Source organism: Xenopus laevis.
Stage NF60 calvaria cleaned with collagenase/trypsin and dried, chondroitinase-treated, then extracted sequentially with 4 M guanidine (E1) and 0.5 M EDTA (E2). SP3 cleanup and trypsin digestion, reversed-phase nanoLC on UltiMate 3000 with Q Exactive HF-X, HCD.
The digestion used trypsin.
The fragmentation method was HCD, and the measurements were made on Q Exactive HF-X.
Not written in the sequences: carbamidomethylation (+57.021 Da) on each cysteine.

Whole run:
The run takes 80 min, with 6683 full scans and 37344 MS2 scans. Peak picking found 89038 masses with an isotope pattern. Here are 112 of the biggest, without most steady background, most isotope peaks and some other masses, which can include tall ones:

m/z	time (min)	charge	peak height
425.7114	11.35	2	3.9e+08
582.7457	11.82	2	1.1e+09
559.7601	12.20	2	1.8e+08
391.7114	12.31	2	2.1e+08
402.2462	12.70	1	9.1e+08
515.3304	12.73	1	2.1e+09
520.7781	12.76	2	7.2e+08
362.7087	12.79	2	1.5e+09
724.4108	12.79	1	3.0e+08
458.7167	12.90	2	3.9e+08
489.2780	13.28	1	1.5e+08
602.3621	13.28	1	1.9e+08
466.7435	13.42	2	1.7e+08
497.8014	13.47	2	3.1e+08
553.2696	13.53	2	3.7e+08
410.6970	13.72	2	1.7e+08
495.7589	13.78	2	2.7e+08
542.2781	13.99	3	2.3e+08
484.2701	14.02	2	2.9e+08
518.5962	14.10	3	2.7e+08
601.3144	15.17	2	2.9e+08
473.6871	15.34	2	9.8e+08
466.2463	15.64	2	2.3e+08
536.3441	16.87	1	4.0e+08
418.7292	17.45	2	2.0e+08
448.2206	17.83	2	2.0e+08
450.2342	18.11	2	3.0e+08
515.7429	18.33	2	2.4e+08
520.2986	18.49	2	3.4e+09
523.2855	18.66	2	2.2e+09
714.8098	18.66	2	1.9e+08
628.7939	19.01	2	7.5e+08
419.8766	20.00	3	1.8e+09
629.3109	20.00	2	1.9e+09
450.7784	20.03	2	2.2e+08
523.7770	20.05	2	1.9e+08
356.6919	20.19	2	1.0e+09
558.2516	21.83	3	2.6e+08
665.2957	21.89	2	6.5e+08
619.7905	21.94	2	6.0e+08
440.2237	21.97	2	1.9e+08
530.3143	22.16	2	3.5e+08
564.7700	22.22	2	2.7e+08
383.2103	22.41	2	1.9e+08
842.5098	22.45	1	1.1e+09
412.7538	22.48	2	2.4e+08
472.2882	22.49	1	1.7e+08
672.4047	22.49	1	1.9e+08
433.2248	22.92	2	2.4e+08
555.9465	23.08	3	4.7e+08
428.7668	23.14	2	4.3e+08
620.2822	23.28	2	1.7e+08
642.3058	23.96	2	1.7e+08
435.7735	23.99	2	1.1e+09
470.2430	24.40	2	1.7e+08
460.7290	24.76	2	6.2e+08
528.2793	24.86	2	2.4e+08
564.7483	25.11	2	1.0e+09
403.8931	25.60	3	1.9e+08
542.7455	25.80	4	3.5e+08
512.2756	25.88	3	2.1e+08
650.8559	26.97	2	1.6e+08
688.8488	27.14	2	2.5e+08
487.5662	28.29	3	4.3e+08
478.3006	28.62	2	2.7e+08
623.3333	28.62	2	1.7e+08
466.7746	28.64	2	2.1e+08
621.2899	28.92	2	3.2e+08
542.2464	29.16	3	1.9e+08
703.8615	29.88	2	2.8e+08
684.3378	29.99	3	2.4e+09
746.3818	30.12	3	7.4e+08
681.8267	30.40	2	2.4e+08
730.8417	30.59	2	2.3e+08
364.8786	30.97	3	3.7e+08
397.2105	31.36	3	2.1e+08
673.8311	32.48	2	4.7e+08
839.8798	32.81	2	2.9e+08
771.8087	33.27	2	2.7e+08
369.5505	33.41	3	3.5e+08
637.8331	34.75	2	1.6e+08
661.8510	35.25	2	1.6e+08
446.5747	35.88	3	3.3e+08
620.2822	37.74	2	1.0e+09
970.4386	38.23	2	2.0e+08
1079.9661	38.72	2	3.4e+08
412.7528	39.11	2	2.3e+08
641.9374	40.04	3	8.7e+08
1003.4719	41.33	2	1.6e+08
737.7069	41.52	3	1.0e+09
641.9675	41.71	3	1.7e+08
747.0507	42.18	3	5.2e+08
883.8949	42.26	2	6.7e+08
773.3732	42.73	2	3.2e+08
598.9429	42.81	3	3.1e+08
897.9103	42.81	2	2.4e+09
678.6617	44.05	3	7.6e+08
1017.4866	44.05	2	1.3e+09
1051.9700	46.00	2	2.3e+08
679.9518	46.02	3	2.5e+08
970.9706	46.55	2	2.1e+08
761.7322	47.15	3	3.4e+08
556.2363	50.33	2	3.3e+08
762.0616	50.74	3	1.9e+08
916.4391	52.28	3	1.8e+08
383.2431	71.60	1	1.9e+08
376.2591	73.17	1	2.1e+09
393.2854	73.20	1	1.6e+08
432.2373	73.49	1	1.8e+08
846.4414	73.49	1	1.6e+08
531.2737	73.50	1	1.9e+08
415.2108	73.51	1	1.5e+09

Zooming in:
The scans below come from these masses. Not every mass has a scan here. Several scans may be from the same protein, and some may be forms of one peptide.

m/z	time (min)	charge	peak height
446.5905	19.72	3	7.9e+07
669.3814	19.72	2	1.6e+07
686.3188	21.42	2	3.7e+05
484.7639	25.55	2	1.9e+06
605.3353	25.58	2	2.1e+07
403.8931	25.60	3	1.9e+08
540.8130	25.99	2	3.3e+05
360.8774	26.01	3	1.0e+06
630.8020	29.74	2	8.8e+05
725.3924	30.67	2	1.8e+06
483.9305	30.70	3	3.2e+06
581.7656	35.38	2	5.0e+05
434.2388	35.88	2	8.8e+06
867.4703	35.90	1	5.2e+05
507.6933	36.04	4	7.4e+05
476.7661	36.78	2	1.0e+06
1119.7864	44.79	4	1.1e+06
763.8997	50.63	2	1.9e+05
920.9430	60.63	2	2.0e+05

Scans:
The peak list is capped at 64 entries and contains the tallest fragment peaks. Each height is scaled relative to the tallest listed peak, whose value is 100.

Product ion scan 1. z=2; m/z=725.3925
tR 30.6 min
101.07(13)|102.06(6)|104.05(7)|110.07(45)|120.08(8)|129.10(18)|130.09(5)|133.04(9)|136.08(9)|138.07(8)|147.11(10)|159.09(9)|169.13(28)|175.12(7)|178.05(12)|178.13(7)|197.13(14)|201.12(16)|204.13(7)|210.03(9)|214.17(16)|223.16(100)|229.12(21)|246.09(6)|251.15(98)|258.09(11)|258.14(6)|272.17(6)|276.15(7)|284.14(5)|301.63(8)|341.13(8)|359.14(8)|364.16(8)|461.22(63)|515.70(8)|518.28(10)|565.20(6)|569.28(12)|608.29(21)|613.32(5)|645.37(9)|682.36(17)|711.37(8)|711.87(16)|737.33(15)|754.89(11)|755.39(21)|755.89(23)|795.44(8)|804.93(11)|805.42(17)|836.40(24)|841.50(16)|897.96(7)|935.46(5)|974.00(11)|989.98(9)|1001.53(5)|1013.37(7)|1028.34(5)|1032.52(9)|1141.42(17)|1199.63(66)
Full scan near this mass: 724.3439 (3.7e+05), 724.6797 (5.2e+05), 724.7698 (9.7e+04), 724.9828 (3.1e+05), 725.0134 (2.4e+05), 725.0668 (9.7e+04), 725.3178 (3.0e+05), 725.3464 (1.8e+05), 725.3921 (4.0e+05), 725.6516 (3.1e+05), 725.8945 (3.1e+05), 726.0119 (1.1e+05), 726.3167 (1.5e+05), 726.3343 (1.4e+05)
Hits:
1) HLPTCPLIIEEK, probability 99%
From: Fetuin-B (hrg.L, A0A1L8G9Z5)
Interpreted peaks: 223.16 is a2; 251.15 is b2; 1199.63 is y10; 110.07 is immonium H; 129.10 is y1-18; 682.36 is internal-PTCPLI; 841.50 is y7; 569.28 is internal-PTCPL; 518.28 is y4; 147.11 is y1; 133.04 is immonium C(cam); 341.13 is internal-PTC-18; 359.14 is internal-PTC; 276.15 is y2; 258.14 is y2-18; 102.06 is immonium E; 130.09 is y1-17; 1001.53 is y8

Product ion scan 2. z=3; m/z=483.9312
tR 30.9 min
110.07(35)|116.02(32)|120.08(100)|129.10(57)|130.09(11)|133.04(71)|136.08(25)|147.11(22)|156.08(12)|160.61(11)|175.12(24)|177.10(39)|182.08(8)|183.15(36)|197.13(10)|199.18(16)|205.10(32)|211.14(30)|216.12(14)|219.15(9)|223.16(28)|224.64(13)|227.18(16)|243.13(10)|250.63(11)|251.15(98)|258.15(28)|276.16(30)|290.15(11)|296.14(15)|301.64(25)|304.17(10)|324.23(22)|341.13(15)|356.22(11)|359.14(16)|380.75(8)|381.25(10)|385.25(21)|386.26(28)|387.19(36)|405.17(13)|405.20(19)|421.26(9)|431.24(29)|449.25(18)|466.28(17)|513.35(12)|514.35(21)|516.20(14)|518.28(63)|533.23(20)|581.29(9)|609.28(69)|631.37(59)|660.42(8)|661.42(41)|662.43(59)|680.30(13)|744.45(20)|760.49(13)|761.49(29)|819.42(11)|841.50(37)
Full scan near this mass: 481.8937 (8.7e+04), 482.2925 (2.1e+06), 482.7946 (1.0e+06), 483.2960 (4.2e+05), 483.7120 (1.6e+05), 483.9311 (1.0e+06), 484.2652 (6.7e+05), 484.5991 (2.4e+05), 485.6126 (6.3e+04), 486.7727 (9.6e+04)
Same neutral mass as scan 1, in a different charge state and at about the same time. The peaks in common include that scan's b2, y1, y2, y4 and y7.
Hits:
1) HLPTCPLIIEEK, probability 99%
From: Fetuin-B (hrg.L, A0A1L8G9Z5)
Interpreted peaks: 251.15 is b2; 133.04 is immonium C(cam); 609.28 is b5; 518.28 is y4; 631.37 is y5; 129.10 is y1-18; 841.50 is y7; 387.19 is y3-18; 110.07 is immonium H; 276.16 is y2; 431.24 is b4-18; 223.16 is a2; 258.15 is y2-18; 147.11 is y1; 324.23 is internal-PLI; 744.45 is y6; 405.20 is y3; 449.25 is b4; 359.14 is internal-PTC; 341.13 is internal-PTC-18; 296.14 is b5-18^2; 216.12 is b4-18^2; 130.09 is y1-17; 356.22 is internal-IIE; 819.42 is b7; 421.26 is y7^2; 581.29 is a5

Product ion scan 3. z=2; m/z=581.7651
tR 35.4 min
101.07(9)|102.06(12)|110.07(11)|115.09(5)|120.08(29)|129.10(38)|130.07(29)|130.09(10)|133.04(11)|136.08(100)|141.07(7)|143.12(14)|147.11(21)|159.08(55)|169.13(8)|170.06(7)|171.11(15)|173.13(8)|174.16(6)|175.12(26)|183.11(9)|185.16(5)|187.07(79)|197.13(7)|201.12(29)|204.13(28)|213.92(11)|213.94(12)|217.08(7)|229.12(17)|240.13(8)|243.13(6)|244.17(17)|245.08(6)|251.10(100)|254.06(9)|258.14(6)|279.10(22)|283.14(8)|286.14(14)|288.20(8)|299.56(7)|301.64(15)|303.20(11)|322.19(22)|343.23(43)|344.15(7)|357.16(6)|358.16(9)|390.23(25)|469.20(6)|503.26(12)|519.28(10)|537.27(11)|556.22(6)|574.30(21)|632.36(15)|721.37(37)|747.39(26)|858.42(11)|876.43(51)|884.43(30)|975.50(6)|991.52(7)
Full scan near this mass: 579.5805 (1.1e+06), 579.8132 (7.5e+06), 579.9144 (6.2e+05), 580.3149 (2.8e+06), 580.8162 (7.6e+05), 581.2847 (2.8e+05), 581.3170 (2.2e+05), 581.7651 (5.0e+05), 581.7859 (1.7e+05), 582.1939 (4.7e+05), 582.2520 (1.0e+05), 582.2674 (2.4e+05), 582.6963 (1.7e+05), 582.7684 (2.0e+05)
Hits:
1) DYYFACPVK, probability 99%
From: Carboxylic ester hydrolase (XELAEV_18040200mg, A0A974C9M5)
Interpreted peaks: 136.08 is immonium Y; 251.10 is a2; 343.23 is y3; 129.10 is y1-18; 721.37 is y6; 884.43 is y7; 120.08 is immonium F; 279.10 is b2; 147.11 is y1; 574.30 is y5; 503.26 is y4; 133.04 is immonium C(cam); 130.09 is y1-17; 357.16 is internal-CPV
Apparently also in the isolation window: DAVEDLESVGK/2 at m/z 581.29, with 187.07 is b2; 204.13 is y2; 286.14 is b3; 303.20 is y3; 390.23 is y4; 519.28 is y5; 632.36 is y6; 747.39 is y7; 876.43 is y8; 975.50 is y9

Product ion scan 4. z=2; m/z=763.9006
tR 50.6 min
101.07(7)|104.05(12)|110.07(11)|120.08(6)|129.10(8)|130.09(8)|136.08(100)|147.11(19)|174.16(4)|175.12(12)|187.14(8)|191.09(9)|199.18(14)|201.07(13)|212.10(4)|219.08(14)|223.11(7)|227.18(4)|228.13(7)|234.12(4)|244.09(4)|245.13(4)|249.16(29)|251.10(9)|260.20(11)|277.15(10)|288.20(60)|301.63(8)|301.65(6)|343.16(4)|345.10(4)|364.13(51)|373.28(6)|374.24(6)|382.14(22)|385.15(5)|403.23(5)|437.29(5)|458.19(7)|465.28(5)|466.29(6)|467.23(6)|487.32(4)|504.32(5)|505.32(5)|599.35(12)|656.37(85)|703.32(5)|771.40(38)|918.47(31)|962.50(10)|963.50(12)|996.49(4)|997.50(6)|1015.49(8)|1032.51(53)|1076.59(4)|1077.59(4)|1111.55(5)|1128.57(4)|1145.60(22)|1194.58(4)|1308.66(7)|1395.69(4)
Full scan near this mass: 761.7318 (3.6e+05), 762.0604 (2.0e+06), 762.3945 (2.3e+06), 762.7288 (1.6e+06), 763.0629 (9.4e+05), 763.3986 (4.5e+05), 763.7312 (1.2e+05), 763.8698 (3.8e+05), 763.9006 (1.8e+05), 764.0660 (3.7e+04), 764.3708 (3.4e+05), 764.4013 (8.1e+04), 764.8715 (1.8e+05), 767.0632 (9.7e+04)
Hits:
1) YLQDYQDLLNIK picked at isotope +1, probability 60%
From: Vimentin (LOC108697828, A0A1L8HT62), if the peptide is right
Interpreted peaks: 136.08 is immonium Y; 249.16 is a2; 147.11 is y1; 260.20 is y2; 277.15 is b2; 130.09 is y1-17; 129.10 is y1-18; 101.07 is immonium Q; 374.24 is y3; 487.32 is y4

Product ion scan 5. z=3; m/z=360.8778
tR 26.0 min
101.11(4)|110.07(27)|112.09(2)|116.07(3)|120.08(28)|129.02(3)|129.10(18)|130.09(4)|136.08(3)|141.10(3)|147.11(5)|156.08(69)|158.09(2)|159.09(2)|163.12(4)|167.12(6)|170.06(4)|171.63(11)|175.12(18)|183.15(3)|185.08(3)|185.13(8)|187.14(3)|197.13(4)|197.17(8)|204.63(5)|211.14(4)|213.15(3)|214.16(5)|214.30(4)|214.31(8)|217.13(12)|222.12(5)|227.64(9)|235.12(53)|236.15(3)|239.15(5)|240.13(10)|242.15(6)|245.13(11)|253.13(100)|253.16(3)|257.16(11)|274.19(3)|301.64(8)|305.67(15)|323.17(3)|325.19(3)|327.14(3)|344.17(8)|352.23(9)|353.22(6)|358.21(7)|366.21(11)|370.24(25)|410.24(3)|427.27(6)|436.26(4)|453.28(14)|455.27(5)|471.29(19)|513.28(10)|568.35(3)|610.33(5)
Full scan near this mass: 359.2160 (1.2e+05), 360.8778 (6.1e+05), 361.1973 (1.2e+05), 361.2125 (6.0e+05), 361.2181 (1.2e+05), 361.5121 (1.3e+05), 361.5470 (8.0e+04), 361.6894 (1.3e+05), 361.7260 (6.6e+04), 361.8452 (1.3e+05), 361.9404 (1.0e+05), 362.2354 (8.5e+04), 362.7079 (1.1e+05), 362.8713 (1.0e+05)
Hits:
1) KQITPFLPH, probability 99%
From: Fetuin-B (hrg.L, A0A1L8G9Z5)
Interpreted peaks: 253.13 is y2; 156.08 is y1; 235.12 is y2-18; 120.08 is b2-18^2; 110.07 is immonium H; 370.24 is b3; 471.29 is b4; 305.67 is y5^2; 453.28 is b4-18; 217.13 is internal-PF-28; 366.21 is y3; 245.13 is internal-PF; 257.16 is b2; 240.13 is b2-17; 513.28 is y4; 227.64 is b4-17^2; 352.23 is b3-18; 358.21 is b6^2; 353.22 is b3-17; 242.15 is internal-QI; 239.15 is b2-18; 610.33 is y5; 214.16 is internal-QI-28; 455.27 is internal-PFLP; 211.14 is internal-LP; 101.11 is a1; 236.15 is b4^2; 183.15 is internal-LP-28; 568.35 is b5

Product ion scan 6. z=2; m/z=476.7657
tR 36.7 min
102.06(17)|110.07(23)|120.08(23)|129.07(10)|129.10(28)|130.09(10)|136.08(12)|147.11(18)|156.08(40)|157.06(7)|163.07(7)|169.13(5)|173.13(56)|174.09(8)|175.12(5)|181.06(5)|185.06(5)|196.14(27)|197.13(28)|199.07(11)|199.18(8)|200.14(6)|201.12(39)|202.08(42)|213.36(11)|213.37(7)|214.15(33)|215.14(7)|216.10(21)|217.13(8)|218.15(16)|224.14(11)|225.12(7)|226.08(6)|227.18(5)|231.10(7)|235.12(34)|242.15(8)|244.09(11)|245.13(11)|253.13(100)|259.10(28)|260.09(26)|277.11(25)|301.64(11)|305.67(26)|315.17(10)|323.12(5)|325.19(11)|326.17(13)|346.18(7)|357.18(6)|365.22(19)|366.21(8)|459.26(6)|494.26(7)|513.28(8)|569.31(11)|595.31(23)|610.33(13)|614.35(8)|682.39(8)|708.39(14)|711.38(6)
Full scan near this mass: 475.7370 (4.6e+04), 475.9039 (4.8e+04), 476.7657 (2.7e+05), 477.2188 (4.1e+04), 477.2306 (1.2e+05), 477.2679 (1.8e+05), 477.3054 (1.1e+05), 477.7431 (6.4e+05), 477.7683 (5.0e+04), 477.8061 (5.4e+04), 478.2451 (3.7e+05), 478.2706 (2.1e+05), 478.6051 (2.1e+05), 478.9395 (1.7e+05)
Compared with scan 5, this peptide measures about 128.09 Da lighter. Shared peaks include that scan's y1, y2, y3, y4, y5 and y5^2. Moved by the same mass: that scan's b3 to 242.15 (b2 here).
Hits:
1) QITPFLPH, probability 99%
From: Fetuin-B (hrg.L, A0A1L8G9Z5)
Interpreted peaks: 253.13 is y2; 156.08 is y1; 235.12 is y2-18; 214.15 is a2; 305.67 is y5^2; 120.08 is immonium F; 110.07 is immonium H; 326.17 is b3-17; 610.33 is y5; 569.31 is b5-18; 325.19 is b3-18; 224.14 is b2-18; 366.21 is y3; 682.39 is b6-18; 242.15 is b2; 513.28 is y4; 225.12 is b2-17; 346.18 is internal-TPF; 711.38 is y6; 459.26 is internal-ITPF

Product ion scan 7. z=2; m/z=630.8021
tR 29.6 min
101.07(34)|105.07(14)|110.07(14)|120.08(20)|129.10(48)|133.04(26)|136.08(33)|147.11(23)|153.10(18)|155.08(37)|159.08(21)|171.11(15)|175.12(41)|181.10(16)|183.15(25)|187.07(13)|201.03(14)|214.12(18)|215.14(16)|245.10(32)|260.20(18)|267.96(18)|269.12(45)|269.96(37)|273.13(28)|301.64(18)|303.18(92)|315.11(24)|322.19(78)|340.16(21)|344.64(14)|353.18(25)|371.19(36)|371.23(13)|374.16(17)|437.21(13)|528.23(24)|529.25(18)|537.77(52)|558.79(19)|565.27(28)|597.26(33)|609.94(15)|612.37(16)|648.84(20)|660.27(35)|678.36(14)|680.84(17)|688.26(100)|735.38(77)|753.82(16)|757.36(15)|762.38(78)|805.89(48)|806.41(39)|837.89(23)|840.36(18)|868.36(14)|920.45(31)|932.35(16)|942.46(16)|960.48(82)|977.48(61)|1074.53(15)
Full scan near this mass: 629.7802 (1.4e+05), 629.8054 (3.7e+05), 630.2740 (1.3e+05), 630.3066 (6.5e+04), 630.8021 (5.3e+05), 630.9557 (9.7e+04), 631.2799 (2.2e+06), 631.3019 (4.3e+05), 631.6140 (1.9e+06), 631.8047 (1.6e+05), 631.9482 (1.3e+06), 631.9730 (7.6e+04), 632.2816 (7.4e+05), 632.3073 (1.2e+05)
Hits:
1) DAPGNAGLFDQR, probability 99%
From: Carboxylic ester hydrolase (XELAEV_18040200mg, A0A974C9M5)
Interpreted peaks: 303.18 is y2; 735.38 is y6; 977.48 is y9; 537.77 is y10^2; 269.12 is internal-PGN; 175.12 is y1; 806.41 is y7; 101.07 is immonium Q; 920.45 is y8; 565.27 is y4; 340.16 is internal-APGN; 159.08 is a2; 120.08 is immonium F; 529.25 is y10-17^2; 1074.53 is y10; 678.36 is y5; 187.07 is b2
Apparently also in the isolation window: RGCPGCPM(+15.99)PTPLDDFR/3 at m/z 631.28, with 322.19 is y2; 374.16 is b3; 437.21 is y3; 528.23 is b5; 688.26 is b6; 762.38 is y6; 932.35 is b8; 960.48 is y8

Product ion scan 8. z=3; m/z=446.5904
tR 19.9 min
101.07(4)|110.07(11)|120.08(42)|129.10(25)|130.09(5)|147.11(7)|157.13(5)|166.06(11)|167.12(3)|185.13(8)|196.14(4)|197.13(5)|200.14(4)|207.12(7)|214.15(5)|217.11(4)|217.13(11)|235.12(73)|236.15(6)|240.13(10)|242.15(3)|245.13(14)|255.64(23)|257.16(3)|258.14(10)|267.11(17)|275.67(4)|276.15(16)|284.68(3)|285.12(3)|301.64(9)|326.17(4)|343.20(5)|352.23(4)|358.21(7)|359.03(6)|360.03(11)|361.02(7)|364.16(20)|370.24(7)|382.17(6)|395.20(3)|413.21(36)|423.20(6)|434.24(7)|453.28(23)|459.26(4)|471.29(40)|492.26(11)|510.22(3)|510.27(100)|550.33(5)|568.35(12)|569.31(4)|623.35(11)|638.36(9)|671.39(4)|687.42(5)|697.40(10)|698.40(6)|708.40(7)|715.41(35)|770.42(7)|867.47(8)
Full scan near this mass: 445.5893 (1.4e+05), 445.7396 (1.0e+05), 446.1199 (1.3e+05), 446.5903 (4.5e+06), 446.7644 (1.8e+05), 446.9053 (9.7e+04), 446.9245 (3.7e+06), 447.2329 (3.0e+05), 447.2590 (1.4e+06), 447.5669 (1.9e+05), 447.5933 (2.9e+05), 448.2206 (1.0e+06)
Compared with scan 5, the neutral mass is about 257.14 Da heavier. The peaks in common include that scan's b2, b3, b4, b4^2, b5 and b6^2. Shifted by that mass: scan 5's y1 to 413.21 (y3 here), y2 to 510.27 (y4 here), y3 to 623.35 (y5 here), y4 to 770.42 (y6 here), y5 to 867.47 (y7 here).
Hits:
1) KQITPFLPHEK, probability 99%
From: Fetuin-B (hrg.L, A0A1L8G9Z5)
Interpreted peaks: 510.27 is y4; 235.12 is internal-PH; 120.08 is b2-18^2; 471.29 is b4; 413.21 is y3; 715.41 is b6; 129.10 is y1-18; 453.28 is b4-18; 255.64 is y4^2; 364.16 is internal-PHE; 267.11 is internal-HE; 276.15 is y2; 245.13 is internal-PF; 568.35 is b5; 492.26 is y4-18; 623.35 is y5; 217.13 is internal-PF-28; 110.07 is immonium H; 697.40 is b6-18; 258.14 is y2-18; 240.13 is b2-17; 867.47 is y7; 358.21 is b6^2; 370.24 is b3; 434.24 is y7^2; 770.42 is y6; 207.12 is internal-PH-28; 147.11 is y1; 236.15 is b4^2; 550.33 is b5-18; 130.09 is y1-17; 214.15 is internal-QI-28; 343.20 is internal-QIT; 687.42 is a6; 459.26 is internal-ITPF; 275.67 is b5-18^2; 352.23 is b3-18; 101.07 is immonium Q; 284.68 is b5^2; 242.15 is internal-QI; 395.20 is y3-18; 257.16 is b2

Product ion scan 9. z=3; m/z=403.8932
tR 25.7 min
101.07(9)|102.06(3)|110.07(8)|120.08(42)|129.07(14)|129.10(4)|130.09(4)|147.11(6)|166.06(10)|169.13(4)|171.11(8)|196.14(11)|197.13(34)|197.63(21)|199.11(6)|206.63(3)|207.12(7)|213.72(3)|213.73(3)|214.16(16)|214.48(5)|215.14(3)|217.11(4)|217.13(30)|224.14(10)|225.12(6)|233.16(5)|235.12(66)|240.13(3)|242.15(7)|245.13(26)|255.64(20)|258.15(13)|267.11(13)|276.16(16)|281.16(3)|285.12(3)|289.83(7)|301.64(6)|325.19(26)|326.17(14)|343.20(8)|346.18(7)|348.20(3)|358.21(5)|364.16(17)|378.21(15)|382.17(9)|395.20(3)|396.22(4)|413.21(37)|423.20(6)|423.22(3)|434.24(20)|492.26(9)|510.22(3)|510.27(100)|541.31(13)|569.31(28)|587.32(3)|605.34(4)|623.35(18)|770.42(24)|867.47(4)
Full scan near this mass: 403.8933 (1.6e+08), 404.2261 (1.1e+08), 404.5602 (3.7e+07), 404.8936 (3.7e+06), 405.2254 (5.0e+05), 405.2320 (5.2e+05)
Against scan 8, the neutral mass is about 128.09 Da lighter. Shared peaks include scan 8's y2, y3, y4, y4^2, y5, y6, y7 and y7^2. Shifted by that mass: scan 8's b3 to 242.15 (b2 here), b4 to 343.20 (b3 here), b6 to 587.32 (b5 here).
Hits:
1) QITPFLPHEK, probability 99%
From: Fetuin-B (hrg.L, A0A1L8G9Z5)
Interpreted peaks: 510.27 is y4; 235.12 is internal-PH; 120.08 is immonium F; 413.21 is y3; 197.13 is internal-IT-18; 217.13 is internal-PF-28; 569.31 is b5-18; 325.19 is b3-18; 245.13 is internal-PF; 770.42 is y6; 255.64 is y4^2; 434.24 is y7^2; 623.35 is y5; 364.16 is internal-PHE; 276.16 is y2; 214.16 is a2; 326.17 is b3-17; 267.11 is internal-HE; 258.15 is y2-18; 224.14 is b2-18; 101.07 is a1; 492.26 is y4-18; 171.11 is internal-TP-28; 343.20 is b3; 110.07 is immonium H; 207.12 is internal-PH-28; 242.15 is b2; 346.18 is internal-TPF; 289.83 is y7^3; 225.12 is b2-17; 147.11 is y1; 199.11 is internal-TP; 358.21 is internal-PFL; 867.47 is y7; 129.10 is y1-18; 130.09 is y1-17; 605.34 is y5-18; 587.32 is b5; 102.06 is immonium E; 395.20 is y3-18; 215.14 is internal-IT; 348.20 is internal-LPH; 423.22 is b4-17

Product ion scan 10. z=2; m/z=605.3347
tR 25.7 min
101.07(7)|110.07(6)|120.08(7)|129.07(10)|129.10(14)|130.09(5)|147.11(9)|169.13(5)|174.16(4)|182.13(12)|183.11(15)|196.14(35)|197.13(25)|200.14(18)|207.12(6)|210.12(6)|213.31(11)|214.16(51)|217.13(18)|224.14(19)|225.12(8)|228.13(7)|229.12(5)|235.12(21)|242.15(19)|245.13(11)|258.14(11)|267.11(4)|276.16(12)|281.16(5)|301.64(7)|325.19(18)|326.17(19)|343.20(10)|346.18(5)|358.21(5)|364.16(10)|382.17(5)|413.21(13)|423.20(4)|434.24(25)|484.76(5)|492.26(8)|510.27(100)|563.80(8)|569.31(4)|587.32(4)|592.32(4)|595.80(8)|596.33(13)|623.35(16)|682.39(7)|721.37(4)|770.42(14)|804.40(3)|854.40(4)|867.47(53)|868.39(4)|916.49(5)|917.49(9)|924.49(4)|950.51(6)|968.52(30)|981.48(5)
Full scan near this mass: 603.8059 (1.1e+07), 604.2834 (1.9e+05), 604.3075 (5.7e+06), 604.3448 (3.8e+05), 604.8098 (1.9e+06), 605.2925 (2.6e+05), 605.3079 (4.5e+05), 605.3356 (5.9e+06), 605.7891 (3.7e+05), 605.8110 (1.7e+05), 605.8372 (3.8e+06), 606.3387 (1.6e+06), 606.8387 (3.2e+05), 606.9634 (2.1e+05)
Same neutral mass as scan 9, in a different charge state and at about the same time. Shared peaks include that scan's y1, y2, y3, y4, y5, y6, y7 and y7^2.
Hits:
1) QITPFLPHEK, probability 99%
From: Fetuin-B (hrg.L, A0A1L8G9Z5)
Interpreted peaks: 510.27 is y4; 867.47 is y7; 214.16 is a2; 968.52 is y8; 434.24 is y7^2; 235.12 is internal-PH; 242.15 is b2; 326.17 is b3-17; 224.14 is b2-18; 217.13 is internal-PF-28; 325.19 is b3-18; 623.35 is y5; 770.42 is y6; 129.10 is y1-18; 413.21 is y3; 596.33 is precursor-18^2; 276.16 is y2; 245.13 is internal-PF; 258.14 is y2-18; 364.16 is internal-PHE; 343.20 is b3; 917.49 is b8-17; 147.11 is y1; 225.12 is b2-17; 492.26 is y4-18; 101.07 is a1; 682.39 is b6-18; 120.08 is immonium F; 110.07 is immonium H; 207.12 is internal-PH-28; 950.51 is y8-18; 130.09 is y1-17; 346.18 is internal-TPF; 484.76 is y8^2; 358.21 is internal-PFL; 592.32 is internal-PFLPH; 587.32 is b5; 721.37 is internal-PFLPHE; 267.11 is internal-HE; 569.31 is b5-18

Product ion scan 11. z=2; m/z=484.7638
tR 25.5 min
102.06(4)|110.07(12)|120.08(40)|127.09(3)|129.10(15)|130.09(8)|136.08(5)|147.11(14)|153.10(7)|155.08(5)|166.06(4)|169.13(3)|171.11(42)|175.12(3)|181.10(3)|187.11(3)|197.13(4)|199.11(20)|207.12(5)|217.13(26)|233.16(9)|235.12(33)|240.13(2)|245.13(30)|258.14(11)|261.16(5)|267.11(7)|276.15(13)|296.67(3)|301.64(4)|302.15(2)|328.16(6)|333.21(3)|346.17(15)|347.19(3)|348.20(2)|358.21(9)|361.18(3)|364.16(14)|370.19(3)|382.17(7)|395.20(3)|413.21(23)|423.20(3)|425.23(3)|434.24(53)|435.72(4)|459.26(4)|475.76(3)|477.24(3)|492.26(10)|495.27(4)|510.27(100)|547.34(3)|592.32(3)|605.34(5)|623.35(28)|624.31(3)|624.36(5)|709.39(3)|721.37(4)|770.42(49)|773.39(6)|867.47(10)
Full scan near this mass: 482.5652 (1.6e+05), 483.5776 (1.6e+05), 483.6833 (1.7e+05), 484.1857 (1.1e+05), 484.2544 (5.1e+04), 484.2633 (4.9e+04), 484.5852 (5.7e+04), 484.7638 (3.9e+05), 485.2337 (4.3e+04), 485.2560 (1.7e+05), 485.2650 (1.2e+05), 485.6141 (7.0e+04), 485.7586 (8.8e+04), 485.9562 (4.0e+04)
Against scan 10, this peptide measures about 241.14 Da lighter. The two peak together, so the shorter may have broken off the longer in the ion source. The peaks in common include that scan's y1, y2, y3, y4, y5, y6, y7 and y7^2. Shifted by that mass: scan 10's b5 to 346.17 (b3 here).
Hits:
1) TPFLPHEK, probability 99%
From: Fetuin-B (hrg.L, A0A1L8G9Z5)
Interpreted peaks: 510.27 is y4; 434.24 is y7^2; 770.42 is y6; 171.11 is a2; 120.08 is immonium F; 235.12 is internal-PH; 245.13 is internal-PF; 623.35 is y5; 217.13 is internal-PF-28; 413.21 is y3; 199.11 is b2; 346.17 is b3; 129.10 is y1-18; 147.11 is y1; 364.16 is internal-PHE; 276.15 is y2; 110.07 is immonium H; 258.14 is y2-18; 867.47 is y7; 492.26 is y4-18; 233.16 is internal-FL-28; 358.21 is internal-PFL; 130.09 is y1-17; 267.11 is internal-HE; 328.16 is b3-18; 207.12 is internal-PH-28; 261.16 is internal-FL; 605.34 is y5-18; 102.06 is immonium E; 721.37 is internal-PFLPHE; 459.26 is b4; 495.27 is internal-FLPH; 425.23 is y7-18^2; 181.10 is b2-18; 395.20 is y3-18; 347.19 is b6^2; 592.32 is internal-PFLPH; 477.24 is internal-LPHE; 475.76 is precursor-18^2; 348.20 is internal-LPH

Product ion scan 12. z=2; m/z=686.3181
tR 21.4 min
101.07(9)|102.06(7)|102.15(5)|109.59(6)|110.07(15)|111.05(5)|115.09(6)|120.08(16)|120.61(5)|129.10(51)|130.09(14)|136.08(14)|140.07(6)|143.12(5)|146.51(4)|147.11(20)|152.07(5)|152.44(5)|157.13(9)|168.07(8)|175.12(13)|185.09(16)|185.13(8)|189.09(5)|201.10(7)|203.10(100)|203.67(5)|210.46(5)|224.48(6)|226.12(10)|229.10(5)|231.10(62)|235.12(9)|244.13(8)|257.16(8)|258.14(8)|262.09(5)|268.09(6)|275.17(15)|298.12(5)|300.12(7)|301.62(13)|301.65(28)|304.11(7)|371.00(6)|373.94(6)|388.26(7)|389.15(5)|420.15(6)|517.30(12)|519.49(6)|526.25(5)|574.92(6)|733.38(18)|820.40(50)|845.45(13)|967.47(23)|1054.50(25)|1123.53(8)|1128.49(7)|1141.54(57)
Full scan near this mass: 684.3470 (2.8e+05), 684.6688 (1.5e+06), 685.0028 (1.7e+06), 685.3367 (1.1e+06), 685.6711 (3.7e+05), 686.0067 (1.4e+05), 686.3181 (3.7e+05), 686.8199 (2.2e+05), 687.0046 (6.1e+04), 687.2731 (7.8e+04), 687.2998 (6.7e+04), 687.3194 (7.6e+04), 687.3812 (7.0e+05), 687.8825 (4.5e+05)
Hits:
1) TESSFSSEELQK, probability 99%
From: a variant or close relative of Carboxylic ester hydrolase (XELAEV_18040200mg, A0A974C9M5)
Interpreted peaks: 203.10 is a2; 231.10 is b2; 1141.54 is y10; 129.10 is y1-18; 820.40 is y7; 1054.50 is y9; 967.47 is y8; 147.11 is y1; 733.38 is y6; 120.08 is immonium F; 275.17 is y2; 130.09 is y1-17; 517.30 is y4; 101.07 is immonium Q; 1123.53 is y10-18; 258.14 is y2-17; 257.16 is y2-18; 388.26 is y3; 304.11 is internal-ESS; 102.06 is immonium E; 300.12 is b3-18

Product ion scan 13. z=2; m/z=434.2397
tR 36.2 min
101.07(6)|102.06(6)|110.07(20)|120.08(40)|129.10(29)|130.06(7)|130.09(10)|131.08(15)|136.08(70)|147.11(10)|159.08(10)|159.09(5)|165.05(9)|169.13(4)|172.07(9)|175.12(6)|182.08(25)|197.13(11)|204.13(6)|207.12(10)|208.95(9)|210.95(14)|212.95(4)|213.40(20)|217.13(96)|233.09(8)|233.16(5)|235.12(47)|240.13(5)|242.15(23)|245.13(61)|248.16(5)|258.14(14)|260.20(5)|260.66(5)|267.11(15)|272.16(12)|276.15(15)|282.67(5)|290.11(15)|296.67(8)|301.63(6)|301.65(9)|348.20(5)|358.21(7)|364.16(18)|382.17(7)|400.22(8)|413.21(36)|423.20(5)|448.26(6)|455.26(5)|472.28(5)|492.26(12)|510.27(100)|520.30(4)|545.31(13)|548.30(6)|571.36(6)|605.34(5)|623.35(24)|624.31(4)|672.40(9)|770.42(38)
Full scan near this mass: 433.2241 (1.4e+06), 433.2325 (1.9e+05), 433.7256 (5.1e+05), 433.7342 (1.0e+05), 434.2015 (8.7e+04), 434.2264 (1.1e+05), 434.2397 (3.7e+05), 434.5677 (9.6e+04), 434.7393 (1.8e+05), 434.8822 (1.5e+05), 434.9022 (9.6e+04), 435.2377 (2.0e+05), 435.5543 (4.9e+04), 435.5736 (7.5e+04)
Against scan 11, this peptide measures about 101.05 Da lighter. Shared peaks include that scan's y1, y2, y3, y4, y5 and y6. Moved by the same mass, divided by the ion's charge: scan 11's b3 to 245.13 (b2 here), b4 to 358.21 (b3 here), b6^2 to 296.67 (b5^2 here).
Hits:
1) PFLPHEK, probability 99%
From: Fetuin-B (hrg.L, A0A1L8G9Z5)
Interpreted peaks: 510.27 is y4; 217.13 is a2; 245.13 is b2; 235.12 is internal-PH; 120.08 is immonium F; 770.42 is y6; 413.21 is y3; 129.10 is y1-18; 623.35 is y5; 110.07 is immonium H; 364.16 is internal-PHE; 267.11 is internal-HE; 276.15 is y2; 258.14 is y2-18; 492.26 is y4-18; 207.12 is internal-PH-28; 130.09 is y1-17; 147.11 is y1; 296.67 is b5^2; 358.21 is b3; 102.06 is immonium E; 455.26 is b4; 348.20 is internal-LPH; 605.34 is y5-18

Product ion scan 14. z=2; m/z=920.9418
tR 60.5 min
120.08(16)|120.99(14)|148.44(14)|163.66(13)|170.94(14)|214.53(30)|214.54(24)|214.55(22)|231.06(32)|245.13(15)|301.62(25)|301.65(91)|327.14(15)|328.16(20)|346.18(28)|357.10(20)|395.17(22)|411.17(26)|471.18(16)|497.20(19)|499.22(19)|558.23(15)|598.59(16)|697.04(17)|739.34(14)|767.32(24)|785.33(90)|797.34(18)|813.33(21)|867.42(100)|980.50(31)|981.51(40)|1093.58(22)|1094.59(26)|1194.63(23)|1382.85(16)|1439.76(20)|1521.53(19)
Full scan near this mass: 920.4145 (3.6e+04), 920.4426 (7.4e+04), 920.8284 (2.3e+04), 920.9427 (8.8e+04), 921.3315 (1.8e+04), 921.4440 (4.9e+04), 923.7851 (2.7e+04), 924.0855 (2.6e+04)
Hits:
1) DDGNPFTLLGSSDFNIK picked at isotope +1, probability 90%
From: Carboxylic ester hydrolase (XELAEV_18040200mg, A0A974C9M5)
Interpreted peaks: 867.42 is y8; 981.51 is y9 iso1; 231.06 is b2; 980.50 is y9; 346.18 is internal-PFT; 1094.59 is y10 iso1; 1194.63 is y11; 1093.58 is y10; 328.16 is internal-PFT-18; 120.08 is immonium F

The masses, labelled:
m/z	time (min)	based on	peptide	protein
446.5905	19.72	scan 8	KQITPFLPHEK	hrg.L
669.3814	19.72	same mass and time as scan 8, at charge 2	KQITPFLPHEK	hrg.L
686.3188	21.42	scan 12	TESSFSSEELQK	a variant or close relative of Carboxylic ester hydrolase (A0A974C9M5)
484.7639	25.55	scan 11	TPFLPHEK	hrg.L
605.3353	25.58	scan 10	QITPFLPHEK	hrg.L
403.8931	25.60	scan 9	QITPFLPHEK	hrg.L
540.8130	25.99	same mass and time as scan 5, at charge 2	KQITPFLPH	hrg.L
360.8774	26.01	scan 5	KQITPFLPH	hrg.L
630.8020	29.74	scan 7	DAPGNAGLFDQR	Carboxylic ester hydrolase (A0A974C9M5)
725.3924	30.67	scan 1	HLPTCPLIIEEK	hrg.L
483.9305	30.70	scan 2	HLPTCPLIIEEK	hrg.L
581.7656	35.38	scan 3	DYYFACPVK	Carboxylic ester hydrolase (A0A974C9M5)
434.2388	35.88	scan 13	PFLPHEK	hrg.L
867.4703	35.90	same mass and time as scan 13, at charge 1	PFLPHEK	hrg.L
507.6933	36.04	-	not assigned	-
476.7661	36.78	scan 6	QITPFLPH	hrg.L
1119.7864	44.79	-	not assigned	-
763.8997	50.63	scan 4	YLQDYQDLLNIK picked at isotope +1 (uncertain)	Vimentin (A0A1L8HT62), if the peptide is right
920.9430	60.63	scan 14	DDGNPFTLLGSSDFNIK picked at isotope +1	Carboxylic ester hydrolase (A0A974C9M5)

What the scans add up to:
- Scans 1, 2, 5, 6, 8, 9, 10, 11 and 13: 7 peptides of Fetuin-B (hrg.L, A0A1L8G9Z5). These scans cover residues 432-454 of its 454 residues.
- Scans 3, 7, 12 and 14: 4 peptides of Carboxylic ester hydrolase (XELAEV_18040200mg, A0A974C9M5) or of its close relatives.